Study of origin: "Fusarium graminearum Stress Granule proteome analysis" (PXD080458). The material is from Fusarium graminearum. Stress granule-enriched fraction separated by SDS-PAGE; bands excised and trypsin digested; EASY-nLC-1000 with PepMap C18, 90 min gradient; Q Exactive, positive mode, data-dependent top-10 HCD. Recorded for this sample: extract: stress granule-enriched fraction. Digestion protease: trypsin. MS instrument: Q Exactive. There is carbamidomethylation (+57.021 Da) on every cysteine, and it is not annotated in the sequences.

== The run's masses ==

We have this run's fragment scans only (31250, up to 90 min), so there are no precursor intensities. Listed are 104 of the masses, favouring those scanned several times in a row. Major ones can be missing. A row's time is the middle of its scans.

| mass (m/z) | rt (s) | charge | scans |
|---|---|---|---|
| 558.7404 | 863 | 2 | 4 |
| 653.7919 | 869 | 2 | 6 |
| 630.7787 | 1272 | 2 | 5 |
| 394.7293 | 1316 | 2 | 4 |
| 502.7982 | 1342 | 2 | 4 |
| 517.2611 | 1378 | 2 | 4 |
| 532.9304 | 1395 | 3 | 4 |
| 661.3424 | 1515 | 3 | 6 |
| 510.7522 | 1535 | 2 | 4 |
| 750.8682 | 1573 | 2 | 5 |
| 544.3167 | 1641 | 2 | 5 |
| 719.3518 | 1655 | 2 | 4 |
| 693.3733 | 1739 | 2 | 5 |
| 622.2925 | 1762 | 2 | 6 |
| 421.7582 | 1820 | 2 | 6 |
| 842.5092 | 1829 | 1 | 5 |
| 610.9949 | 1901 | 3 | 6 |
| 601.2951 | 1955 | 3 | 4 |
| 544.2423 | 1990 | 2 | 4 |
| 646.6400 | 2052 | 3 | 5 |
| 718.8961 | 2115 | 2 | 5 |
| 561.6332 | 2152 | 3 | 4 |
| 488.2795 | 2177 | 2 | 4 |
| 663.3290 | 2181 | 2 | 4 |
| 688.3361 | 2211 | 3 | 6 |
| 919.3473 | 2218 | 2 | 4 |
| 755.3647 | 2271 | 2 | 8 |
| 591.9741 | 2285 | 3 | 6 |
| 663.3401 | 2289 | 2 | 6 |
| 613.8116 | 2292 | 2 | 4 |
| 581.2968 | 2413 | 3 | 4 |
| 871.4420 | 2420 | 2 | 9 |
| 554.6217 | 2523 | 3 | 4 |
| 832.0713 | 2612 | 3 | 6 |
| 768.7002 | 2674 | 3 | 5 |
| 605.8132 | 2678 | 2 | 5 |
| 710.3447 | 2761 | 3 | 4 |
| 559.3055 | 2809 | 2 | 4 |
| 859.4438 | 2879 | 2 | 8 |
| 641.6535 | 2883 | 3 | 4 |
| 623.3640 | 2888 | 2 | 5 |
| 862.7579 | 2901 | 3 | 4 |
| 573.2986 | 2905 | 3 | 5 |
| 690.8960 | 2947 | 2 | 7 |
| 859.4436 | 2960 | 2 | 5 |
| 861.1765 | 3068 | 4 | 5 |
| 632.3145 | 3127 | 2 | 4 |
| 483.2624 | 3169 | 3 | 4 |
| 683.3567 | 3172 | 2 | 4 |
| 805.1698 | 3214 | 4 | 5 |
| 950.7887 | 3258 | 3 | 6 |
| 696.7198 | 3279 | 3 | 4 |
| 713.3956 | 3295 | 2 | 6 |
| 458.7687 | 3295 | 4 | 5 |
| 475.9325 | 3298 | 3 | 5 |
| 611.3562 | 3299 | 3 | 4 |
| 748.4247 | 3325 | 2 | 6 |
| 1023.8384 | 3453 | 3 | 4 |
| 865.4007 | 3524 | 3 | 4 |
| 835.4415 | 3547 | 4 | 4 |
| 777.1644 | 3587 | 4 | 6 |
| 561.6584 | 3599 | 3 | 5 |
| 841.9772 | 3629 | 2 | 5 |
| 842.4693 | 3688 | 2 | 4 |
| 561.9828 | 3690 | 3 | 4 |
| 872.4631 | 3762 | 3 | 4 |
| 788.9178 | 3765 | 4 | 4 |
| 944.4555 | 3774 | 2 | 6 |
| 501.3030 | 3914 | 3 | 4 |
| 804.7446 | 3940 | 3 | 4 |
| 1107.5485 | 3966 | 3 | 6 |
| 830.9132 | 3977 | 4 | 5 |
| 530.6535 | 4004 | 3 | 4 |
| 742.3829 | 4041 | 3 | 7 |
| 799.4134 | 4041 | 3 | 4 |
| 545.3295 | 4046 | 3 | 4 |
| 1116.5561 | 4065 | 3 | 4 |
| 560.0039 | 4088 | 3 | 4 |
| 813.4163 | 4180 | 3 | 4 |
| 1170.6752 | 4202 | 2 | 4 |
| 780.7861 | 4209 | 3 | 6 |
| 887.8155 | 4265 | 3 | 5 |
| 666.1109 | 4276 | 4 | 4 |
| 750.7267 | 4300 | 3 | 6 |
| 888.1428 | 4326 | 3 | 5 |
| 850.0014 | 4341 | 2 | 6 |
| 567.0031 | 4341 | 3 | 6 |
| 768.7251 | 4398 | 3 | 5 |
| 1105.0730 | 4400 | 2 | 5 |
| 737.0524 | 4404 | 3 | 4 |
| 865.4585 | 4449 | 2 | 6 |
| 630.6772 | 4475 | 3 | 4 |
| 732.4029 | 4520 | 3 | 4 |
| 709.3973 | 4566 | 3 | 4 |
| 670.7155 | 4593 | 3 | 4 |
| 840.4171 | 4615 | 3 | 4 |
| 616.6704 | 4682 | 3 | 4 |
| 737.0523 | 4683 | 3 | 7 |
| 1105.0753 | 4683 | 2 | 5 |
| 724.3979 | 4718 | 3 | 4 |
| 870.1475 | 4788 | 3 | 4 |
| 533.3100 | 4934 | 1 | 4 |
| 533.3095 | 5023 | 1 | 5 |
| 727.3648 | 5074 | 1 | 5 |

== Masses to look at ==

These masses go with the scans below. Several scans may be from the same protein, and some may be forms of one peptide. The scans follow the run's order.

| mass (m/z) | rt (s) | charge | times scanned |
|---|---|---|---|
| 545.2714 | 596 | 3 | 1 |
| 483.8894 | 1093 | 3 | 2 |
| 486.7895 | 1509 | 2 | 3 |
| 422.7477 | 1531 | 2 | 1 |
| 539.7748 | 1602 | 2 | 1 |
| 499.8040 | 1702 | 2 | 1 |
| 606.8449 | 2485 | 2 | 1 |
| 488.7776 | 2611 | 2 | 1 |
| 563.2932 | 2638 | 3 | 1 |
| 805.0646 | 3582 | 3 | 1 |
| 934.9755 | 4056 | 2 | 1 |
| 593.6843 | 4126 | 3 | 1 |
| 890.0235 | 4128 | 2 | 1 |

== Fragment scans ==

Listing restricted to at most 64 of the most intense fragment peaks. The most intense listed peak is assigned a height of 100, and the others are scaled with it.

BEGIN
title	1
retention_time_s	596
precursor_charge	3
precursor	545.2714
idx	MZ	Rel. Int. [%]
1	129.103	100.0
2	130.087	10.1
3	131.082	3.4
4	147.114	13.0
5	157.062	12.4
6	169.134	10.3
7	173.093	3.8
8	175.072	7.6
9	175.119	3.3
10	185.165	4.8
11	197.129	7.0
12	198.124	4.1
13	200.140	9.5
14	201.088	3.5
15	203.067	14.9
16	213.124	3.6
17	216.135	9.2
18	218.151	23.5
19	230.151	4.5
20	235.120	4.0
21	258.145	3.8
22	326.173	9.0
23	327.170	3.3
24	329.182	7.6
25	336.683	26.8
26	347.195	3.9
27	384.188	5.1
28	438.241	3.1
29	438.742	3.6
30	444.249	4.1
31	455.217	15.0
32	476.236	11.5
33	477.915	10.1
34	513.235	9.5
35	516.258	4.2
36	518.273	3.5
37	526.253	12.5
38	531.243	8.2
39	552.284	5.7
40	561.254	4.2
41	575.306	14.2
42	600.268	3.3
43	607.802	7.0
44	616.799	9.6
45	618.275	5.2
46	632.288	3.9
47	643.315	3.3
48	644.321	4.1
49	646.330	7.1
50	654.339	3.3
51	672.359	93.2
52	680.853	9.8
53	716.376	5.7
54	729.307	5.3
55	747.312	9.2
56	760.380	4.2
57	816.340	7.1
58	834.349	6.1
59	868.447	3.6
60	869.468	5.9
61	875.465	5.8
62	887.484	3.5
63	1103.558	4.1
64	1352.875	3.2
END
Assignments: nothing assigned
Top candidate: not identified

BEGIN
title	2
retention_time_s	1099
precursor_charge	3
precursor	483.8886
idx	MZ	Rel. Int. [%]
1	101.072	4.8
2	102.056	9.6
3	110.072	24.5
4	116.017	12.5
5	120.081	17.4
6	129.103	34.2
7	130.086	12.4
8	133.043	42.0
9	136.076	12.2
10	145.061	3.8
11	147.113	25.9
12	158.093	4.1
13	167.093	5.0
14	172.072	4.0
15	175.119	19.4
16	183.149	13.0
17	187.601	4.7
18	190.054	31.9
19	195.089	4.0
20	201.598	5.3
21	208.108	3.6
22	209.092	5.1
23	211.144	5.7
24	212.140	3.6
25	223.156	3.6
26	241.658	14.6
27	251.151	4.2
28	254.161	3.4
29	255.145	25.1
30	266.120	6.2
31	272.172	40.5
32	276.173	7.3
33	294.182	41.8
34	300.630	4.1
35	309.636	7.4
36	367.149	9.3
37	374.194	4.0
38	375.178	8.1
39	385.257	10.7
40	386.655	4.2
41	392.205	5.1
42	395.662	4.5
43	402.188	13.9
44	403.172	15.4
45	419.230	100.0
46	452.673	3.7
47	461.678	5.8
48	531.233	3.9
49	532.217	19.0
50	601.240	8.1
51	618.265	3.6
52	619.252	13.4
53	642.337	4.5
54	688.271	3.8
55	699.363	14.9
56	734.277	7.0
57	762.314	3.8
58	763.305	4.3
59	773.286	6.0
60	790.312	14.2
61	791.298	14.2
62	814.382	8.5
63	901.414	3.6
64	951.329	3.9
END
Assignments: nothing assigned
Top candidate: unassigned

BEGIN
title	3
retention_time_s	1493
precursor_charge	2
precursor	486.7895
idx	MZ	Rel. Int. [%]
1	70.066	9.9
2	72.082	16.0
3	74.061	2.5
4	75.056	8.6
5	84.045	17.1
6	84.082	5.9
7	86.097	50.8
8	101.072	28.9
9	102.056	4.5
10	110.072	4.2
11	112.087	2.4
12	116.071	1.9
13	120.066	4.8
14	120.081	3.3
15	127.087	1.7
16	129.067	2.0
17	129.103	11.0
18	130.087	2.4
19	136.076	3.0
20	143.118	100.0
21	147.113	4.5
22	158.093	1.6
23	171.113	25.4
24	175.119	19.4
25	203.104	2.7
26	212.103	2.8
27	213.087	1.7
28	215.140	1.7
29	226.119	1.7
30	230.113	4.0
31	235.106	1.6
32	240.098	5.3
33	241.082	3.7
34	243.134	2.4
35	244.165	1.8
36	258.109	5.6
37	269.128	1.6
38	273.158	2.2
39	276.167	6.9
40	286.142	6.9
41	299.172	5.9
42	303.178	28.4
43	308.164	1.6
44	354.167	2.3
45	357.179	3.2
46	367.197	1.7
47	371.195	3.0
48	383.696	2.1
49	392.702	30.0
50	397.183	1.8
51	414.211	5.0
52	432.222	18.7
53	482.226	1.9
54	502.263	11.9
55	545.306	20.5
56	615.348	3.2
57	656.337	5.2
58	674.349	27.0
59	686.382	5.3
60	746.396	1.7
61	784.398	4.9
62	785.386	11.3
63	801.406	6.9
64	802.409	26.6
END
Assignments: nothing assigned
Top candidate: not identified
Part of the spectrum fits: GIQELEQR [z=2] - b2 171.113, y1 175.119, b3 299.172, y2 303.178, y3 432.222, y4 545.306, y5 674.349, y6 802.409

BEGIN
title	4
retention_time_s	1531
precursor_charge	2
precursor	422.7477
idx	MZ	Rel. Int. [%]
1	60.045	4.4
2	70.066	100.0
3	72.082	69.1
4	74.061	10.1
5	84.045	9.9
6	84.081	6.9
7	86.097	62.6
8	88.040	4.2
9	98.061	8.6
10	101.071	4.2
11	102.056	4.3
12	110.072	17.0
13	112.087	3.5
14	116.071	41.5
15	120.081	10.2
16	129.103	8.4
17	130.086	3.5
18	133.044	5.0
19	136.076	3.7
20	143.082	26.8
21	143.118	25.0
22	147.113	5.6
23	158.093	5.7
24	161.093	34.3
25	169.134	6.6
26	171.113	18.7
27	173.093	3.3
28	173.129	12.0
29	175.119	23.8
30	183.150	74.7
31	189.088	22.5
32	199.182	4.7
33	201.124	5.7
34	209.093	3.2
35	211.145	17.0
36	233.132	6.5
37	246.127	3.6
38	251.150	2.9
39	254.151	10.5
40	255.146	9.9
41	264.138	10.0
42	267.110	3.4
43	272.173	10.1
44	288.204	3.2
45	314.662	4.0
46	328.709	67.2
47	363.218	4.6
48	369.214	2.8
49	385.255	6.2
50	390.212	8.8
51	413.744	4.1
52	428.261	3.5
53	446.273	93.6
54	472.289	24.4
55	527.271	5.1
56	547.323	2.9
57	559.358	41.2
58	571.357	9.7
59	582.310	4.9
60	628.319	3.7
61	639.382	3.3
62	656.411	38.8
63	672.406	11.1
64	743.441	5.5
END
Assignments:
- 175.119: y1
- 288.204: y2
- 446.273: y4
- 559.358: y5
- 656.411: y6
- 328.709: y6++
- 189.088: b2
- 158.093: y1-NH3
- 428.261: y4-H2O
- 639.382: y6-NH3
- 60.045: a1
- 161.093: a2
- 413.744: prec-H2O++
- 143.118: int(IG-CO)
- 171.113: int(IG)
- 183.150: int(PI-CO)
- 211.145: int(PI)
- 369.214: int(TPIG)
- 70.066: immonium P
- 74.061: immonium T
- 86.097: immonium L/I
- 112.087: immonium R-NH3
Top candidate: STPIGTIR, probability 99%
From: Uncharacterized protein (FUG_LOCUS355980, A0A2H3G4A4, Gibberella zeae)

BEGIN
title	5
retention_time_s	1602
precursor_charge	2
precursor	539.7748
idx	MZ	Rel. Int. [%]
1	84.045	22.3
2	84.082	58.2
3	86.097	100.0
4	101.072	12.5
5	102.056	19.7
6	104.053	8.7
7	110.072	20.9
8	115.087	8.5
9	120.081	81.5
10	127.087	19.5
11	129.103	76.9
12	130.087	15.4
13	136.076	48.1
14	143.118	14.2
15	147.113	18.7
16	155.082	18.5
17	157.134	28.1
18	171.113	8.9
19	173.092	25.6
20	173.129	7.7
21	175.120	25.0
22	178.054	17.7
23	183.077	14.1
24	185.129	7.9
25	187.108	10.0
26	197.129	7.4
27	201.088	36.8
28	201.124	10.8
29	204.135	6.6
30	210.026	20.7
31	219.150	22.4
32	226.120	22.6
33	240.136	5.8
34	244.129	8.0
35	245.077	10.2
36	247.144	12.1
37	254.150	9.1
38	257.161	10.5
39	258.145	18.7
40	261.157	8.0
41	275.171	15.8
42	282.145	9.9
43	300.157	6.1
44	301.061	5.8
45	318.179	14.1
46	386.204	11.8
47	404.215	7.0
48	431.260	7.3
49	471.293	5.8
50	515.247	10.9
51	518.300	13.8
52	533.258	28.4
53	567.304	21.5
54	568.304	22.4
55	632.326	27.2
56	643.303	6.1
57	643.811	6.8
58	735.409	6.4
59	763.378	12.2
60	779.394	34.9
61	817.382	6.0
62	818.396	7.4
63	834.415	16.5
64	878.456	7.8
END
Assignments:
- 147.113: y1
- 275.171: y2
- 404.215: y3
- 533.258: y4
- 632.326: y5
- 779.394: y6
- 878.456: y7
- 201.088: b2
- 300.157: b3
- 129.103: y1-H2O
- 130.087: y1-NH3
- 257.161: y2-H2O
- 258.145: y2-NH3
- 386.204: y3-H2O
- 515.247: y4-H2O
- 183.077: b2-H2O
- 282.145: b3-H2O
- 102.056: a1
- 173.092: a2
- 84.045: immonium E-H2O
- 84.082: immonium K-NH3
- 101.072: immonium Q
- 120.081: immonium F
Top candidate: EAVFVEEQK, probability 99%
From: Uncharacterized protein (FUG_LOCUS355980, A0A2H3G4A4, Gibberella zeae)

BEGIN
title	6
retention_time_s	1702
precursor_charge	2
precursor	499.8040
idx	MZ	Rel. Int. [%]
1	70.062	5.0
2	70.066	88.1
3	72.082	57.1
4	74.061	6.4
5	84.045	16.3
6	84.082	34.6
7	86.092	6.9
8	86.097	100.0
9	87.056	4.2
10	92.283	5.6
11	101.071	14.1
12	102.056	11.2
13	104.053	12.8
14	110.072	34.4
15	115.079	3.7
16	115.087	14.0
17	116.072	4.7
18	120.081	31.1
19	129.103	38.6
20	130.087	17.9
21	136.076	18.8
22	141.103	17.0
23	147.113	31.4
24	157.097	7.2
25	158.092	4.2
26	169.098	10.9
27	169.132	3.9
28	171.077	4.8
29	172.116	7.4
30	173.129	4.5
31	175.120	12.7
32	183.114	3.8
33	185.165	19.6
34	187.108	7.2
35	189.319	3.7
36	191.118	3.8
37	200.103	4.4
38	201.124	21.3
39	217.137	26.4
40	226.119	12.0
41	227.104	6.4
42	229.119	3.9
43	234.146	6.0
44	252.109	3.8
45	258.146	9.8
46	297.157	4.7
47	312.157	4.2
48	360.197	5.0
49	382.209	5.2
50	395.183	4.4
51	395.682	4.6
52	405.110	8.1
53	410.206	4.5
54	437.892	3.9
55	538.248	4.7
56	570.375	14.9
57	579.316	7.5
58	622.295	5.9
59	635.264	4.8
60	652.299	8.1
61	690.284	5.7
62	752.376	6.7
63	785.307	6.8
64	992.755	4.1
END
Assignments: nothing assigned
Top candidate: no confident match

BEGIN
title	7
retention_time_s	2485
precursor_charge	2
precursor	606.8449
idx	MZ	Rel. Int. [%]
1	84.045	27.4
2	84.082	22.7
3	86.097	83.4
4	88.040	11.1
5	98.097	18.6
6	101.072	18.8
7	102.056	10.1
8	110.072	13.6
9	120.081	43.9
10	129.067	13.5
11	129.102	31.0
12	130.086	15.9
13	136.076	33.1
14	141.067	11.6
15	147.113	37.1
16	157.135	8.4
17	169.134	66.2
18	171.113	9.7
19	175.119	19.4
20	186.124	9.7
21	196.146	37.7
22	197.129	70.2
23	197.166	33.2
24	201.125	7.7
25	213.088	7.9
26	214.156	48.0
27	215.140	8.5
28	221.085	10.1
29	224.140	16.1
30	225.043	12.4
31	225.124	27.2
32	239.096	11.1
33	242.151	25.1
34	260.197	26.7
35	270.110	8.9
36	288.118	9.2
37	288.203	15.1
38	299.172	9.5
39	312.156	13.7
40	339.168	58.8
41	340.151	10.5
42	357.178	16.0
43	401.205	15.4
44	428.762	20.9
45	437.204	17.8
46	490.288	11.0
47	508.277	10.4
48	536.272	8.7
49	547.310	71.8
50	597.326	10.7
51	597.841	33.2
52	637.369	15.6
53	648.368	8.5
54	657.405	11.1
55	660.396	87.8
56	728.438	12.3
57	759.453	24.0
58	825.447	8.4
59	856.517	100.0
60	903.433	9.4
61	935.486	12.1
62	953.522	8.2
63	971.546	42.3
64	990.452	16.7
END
Assignments:
- 147.113: y1
- 260.197: y2
- 490.288: y4
- 547.310: y5
- 660.396: y6
- 856.517: y8
- 428.762: y8++
- 971.546: y9
- 242.151: b2
- 357.178: b3
- 129.102: y1-H2O
- 130.086: y1-NH3
- 224.140: b2-H2O
- 225.124: b2-NH3
- 339.168: b3-H2O
- 340.151: b3-NH3
- 437.204: b4-NH3
- 536.272: b5-NH3
- 648.368: b6-H2O
- 935.486: b9-H2O
- 101.072: a1
- 214.156: a2
- 597.841: prec-H2O++
- 169.134: int(PV-CO)
- 171.113: int(IG)
- 197.129: int(PV)
- 213.088: int(DP)
- 270.110: int(GTE-H2O)
- 288.118: int(GTE)
- 312.156: int(DPV)
- 401.205: int(IGTE)
- 597.326: int(PVIGTE)
- 84.045: immonium E-H2O
- 84.082: immonium K-NH3
- 86.097: immonium L/I
- 88.040: immonium D
- 102.056: immonium E
Top candidate: QLDPVIGTELK, probability 99%
From: Uncharacterized protein (FUG_LOCUS355980, A0A2H3G4A4, Gibberella zeae)

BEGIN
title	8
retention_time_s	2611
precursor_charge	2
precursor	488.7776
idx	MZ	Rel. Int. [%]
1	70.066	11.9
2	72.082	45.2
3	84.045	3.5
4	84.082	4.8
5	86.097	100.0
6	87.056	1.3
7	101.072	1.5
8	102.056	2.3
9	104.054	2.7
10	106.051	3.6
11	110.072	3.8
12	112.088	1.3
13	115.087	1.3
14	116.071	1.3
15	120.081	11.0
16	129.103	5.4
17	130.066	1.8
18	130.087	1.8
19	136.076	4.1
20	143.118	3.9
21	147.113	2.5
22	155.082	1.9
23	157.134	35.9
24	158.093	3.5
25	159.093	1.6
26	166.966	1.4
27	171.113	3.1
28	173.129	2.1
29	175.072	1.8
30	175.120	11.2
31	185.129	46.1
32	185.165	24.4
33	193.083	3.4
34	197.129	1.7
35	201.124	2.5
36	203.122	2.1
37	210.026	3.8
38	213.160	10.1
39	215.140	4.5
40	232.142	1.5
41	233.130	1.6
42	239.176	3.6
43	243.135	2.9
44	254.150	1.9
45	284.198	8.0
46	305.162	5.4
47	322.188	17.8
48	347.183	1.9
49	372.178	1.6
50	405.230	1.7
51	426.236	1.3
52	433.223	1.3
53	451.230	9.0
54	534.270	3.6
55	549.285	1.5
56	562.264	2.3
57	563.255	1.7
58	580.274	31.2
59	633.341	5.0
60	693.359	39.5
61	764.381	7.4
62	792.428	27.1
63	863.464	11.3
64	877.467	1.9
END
Assignments:
- 175.120: y1
- 322.188: y2
- 451.230: y3
- 580.274: y4
- 693.359: y5
- 347.183: y5++
- 792.428: y6
- 863.464: y7
- 185.129: b2
- 284.198: b3
- 158.093: y1-NH3
- 305.162: y2-NH3
- 433.223: y3-H2O
- 562.264: y4-H2O
- 157.134: a2
- 143.118: int(AV-CO)
- 171.113: int(AV)
- 185.165: int(VI-CO)
- 213.160: int(VI)
- 215.140: int(IE-CO)
- 243.135: int(IE)
- 372.178: int(IEE)
- 72.082: immonium V
- 84.045: immonium E-H2O
- 86.097: immonium L/I
- 102.056: immonium E
- 112.088: immonium R-NH3
- 120.081: immonium F
Top candidate: LAVIEEFR, probability 99%
From: Uncharacterized protein (FUG_LOCUS355980, A0A2H3G4A4, Gibberella zeae)

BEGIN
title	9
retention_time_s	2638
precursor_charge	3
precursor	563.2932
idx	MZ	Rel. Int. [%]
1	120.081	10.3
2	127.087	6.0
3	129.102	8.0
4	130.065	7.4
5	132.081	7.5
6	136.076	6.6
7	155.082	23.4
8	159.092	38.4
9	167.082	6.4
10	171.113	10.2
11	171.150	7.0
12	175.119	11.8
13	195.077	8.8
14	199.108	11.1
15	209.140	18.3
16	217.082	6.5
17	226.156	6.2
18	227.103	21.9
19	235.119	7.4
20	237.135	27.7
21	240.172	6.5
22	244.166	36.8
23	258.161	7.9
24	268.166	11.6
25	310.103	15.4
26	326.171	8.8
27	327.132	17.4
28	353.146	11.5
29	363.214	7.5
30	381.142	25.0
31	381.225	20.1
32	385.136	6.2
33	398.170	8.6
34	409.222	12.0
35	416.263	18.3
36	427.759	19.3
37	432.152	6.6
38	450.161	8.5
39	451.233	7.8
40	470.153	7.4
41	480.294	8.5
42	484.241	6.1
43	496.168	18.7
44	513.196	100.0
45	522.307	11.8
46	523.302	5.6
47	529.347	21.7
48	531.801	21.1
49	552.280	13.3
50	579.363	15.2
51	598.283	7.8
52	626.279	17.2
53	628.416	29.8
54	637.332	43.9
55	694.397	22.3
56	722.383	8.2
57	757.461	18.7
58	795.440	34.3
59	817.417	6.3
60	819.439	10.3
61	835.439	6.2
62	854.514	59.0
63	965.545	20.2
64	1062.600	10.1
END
Assignments: nothing assigned
Top candidate: no peptide assigned

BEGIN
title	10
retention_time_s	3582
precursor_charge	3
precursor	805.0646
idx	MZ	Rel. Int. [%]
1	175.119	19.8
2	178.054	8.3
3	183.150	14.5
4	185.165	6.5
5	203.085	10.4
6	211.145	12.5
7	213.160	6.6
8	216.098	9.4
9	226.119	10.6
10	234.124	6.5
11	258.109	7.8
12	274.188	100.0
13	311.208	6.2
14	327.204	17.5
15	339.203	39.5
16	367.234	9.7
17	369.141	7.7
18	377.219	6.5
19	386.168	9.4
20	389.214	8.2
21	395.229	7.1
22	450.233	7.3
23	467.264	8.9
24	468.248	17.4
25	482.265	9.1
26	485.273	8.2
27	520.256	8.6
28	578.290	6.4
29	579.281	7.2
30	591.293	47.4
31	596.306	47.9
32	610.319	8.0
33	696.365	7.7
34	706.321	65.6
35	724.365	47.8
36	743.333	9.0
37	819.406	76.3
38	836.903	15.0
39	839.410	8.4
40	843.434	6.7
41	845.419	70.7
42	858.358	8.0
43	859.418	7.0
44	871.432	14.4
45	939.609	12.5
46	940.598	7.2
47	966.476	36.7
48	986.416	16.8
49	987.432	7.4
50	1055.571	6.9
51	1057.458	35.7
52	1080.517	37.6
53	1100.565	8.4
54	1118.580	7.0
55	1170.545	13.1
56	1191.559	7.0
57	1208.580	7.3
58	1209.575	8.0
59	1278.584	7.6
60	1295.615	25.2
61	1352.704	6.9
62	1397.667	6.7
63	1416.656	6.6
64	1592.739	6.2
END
Assignments:
- 175.119: y1
- 274.188: y2
- 389.214: y3
- 520.256: y4
- 591.293: y5
- 706.321: y6
- 819.406: y7
- 966.476: y8
- 1080.517: y9
- 1208.580: y10
- 1295.615: y11
- 845.419: y15++
- 226.119: b3
- 339.203: b4
- 467.264: b5
- 596.306: b6
- 724.365: b7
- 1118.580: b11
- 1191.559: y10-NH3
- 1278.584: y11-NH3
- 836.903: y15-NH3++
- 450.233: b5-NH3
- 578.290: b6-H2O
- 579.281: b6-NH3
- 311.208: a4
- 696.365: a7
- 183.150: int(PL-CO)
- 203.085: int(AM)
- 211.145: int(PL)
- 216.098: int(SQ)
- 258.109: int(QE)
- 386.168: int(QEQ)
- 395.229: int(PPSI)
- 468.248: int(PLQE)
- 482.265: int(PPSIS)
- 610.319: int(PPSISQ)
- 1209.575: y10 M+1
Top candidate: GAPLQEQPPSISQNFLDAMDVR, probability 99%
From: Uncharacterized protein (FUG_LOCUS355980, A0A2H3G4A4, Gibberella zeae)

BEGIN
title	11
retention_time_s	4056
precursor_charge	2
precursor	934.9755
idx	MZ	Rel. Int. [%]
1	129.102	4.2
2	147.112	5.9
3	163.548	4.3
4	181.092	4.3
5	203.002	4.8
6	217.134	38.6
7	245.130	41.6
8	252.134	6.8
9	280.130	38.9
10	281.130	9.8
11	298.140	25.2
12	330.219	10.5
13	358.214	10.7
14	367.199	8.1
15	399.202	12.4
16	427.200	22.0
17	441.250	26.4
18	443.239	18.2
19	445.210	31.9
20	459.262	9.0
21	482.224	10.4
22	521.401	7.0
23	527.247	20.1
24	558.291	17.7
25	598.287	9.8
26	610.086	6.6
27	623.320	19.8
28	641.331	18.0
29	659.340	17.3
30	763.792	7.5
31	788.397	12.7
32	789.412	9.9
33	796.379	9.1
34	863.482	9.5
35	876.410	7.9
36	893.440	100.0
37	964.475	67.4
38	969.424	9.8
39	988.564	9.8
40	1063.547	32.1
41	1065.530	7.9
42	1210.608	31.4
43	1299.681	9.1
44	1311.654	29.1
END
Assignments:
- 147.112: y1
- 367.199: y3
- 482.224: y4
- 796.379: y7
- 893.440: y8
- 964.475: y9
- 1063.547: y10
- 1210.608: y11
- 1311.654: y12
- 298.140: b3
- 445.210: b4
- 558.291: b5
- 659.340: b6
- 129.102: y1-H2O
- 876.410: y8-NH3
- 280.130: b3-H2O
- 427.200: b4-H2O
- 641.331: b6-H2O
- 788.397: b7-H2O
- 217.134: int(PF-CO)
- 245.130: int(PF)
- 358.214: int(PFI)
- 459.262: int(TPFI)
- 527.247: int(PSNLD)
Top candidate: [+42.0106]-GTPFITFVAPSNLDGYK, probability 98%
From: Uncharacterized protein (FUG_LOCUS355980, A0A2H3G4A4, Gibberella zeae)

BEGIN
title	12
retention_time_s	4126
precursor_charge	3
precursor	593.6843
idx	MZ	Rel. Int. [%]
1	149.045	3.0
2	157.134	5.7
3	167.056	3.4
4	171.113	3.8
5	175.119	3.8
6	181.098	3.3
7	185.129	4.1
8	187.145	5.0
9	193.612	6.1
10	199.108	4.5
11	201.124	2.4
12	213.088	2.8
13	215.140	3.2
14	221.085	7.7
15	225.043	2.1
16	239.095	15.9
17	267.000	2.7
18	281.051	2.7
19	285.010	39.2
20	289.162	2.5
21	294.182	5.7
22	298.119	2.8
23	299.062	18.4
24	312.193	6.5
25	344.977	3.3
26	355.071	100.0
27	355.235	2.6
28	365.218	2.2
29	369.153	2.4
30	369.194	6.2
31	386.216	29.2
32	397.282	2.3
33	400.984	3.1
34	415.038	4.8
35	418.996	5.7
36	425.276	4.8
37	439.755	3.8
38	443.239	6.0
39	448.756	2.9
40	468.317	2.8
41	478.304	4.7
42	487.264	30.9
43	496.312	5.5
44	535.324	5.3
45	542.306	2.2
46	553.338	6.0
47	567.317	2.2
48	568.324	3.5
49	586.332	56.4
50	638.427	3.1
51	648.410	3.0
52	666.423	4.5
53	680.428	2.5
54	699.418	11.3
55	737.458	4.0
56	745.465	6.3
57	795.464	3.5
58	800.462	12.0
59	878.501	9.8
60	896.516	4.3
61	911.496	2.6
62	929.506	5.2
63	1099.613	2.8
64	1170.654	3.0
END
Assignments:
- 175.119: y1
- 289.162: y3
- 386.216: y4
- 193.612: y4++
- 487.264: y5
- 586.332: y6
- 699.418: y7
- 800.462: y8
- 929.506: y9
- 1099.613: y11
- 1170.654: y12
- 185.129: b2
- 496.312: b5
- 737.458: b8
- 568.324: y6-H2O
- 911.496: y9-H2O
- 365.218: b4-H2O
- 478.304: b5-H2O
- 157.134: a2
- 468.317: a5
- 294.182: int(PTI-H2O)
- 312.193: int(PTI)
- 355.235: int(ILAG)
- 425.276: int(PTIL)
- 553.338: int(PTILAG)
Top candidate: LAPTILAGLETIVTPGGR, probability 99%
From: ORC6 first cyclin-like domain-containing protein (FUG_LOCUS289697, A0A2H3GCW4, Gibberella zeae)

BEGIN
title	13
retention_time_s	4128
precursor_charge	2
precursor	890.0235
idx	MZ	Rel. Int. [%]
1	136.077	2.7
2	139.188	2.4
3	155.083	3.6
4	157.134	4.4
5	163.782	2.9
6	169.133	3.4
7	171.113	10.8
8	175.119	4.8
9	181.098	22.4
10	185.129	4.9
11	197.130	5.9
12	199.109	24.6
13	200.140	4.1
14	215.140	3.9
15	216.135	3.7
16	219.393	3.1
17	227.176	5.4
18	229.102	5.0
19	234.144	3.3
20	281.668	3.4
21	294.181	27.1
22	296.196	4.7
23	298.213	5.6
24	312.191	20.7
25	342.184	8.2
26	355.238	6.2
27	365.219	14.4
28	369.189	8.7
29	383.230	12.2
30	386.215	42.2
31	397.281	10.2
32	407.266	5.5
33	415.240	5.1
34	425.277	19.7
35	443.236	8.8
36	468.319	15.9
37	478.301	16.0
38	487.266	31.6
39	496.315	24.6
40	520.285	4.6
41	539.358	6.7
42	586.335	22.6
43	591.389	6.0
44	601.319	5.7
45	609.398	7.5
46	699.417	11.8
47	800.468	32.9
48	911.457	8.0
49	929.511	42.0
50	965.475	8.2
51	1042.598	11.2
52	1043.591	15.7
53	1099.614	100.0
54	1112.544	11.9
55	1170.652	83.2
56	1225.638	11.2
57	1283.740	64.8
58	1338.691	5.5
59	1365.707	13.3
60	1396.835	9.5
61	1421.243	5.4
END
Same neutral mass as scan 12, at another charge and at about the same time. The peaks in common include scan 12's y4, y5, y6, y7, y8, y9, y11 and y12.
Assignments:
- 175.119: y1
- 386.215: y4
- 487.266: y5
- 586.335: y6
- 699.417: y7
- 800.468: y8
- 929.511: y9
- 1042.598: y10
- 1099.614: y11
- 1170.652: y12
- 1283.740: y13
- 1396.835: y14
- 185.129: b2
- 383.230: b4
- 496.315: b5
- 609.398: b6
- 369.189: y4-NH3
- 365.219: b4-H2O
- 478.301: b5-H2O
- 591.389: b6-H2O
- 157.134: a2
- 355.238: a4
- 468.319: a5
- 155.083: int(PG)
- 171.113: int(GL)
- 181.098: int(PT-H2O)
- 197.130: int(TI-H2O)
- 199.109: int(PT)
- 215.140: int(TI)
- 227.176: int(IL)
- 294.181: int(PTI-H2O)
- 298.213: int(ILA)
- 312.191: int(PTI)
- 425.277: int(PTIL)
Top candidate: LAPTILAGLETIVTPGGR, probability 99%
From: ORC6 first cyclin-like domain-containing protein (FUG_LOCUS289697, A0A2H3GCW4, Gibberella zeae)

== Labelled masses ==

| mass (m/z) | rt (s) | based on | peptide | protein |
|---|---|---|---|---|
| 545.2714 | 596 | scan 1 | unknown | - |
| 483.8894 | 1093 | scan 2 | unknown | - |
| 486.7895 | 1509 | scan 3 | unknown | - |
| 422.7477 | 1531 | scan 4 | STPIGTIR | Uncharacterized protein (A0A2H3G4A4) |
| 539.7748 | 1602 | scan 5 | EAVFVEEQK | Uncharacterized protein (A0A2H3G4A4) |
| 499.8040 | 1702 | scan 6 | unknown | - |
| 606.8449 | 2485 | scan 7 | QLDPVIGTELK | Uncharacterized protein (A0A2H3G4A4) |
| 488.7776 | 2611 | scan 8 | LAVIEEFR | Uncharacterized protein (A0A2H3G4A4) |
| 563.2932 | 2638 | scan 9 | unknown | - |
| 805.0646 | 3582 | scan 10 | GAPLQEQPPSISQNFLDAMDVR | Uncharacterized protein (A0A2H3G4A4) |
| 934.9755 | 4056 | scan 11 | [+42.0106]-GTPFITFVAPSNLDGYK | Uncharacterized protein (A0A2H3G4A4) |
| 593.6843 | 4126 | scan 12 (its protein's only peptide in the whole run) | LAPTILAGLETIVTPGGR | ORC6 first cyclin-like domain-containing protein (A0A2H3GCW4) (rests on one peptide) |
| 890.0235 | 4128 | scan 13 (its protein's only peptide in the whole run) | LAPTILAGLETIVTPGGR | ORC6 first cyclin-like domain-containing protein (A0A2H3GCW4) (rests on one peptide) |

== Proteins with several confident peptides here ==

- Scans 4, 5, 7, 8, 10 and 11: 6 peptides of Uncharacterized protein (FUG_LOCUS355980, A0A2H3G4A4, Gibberella zeae). These scans cover residues 2-18, 20-50, 98-105, 171-178 and 212-222 of its 280 residues.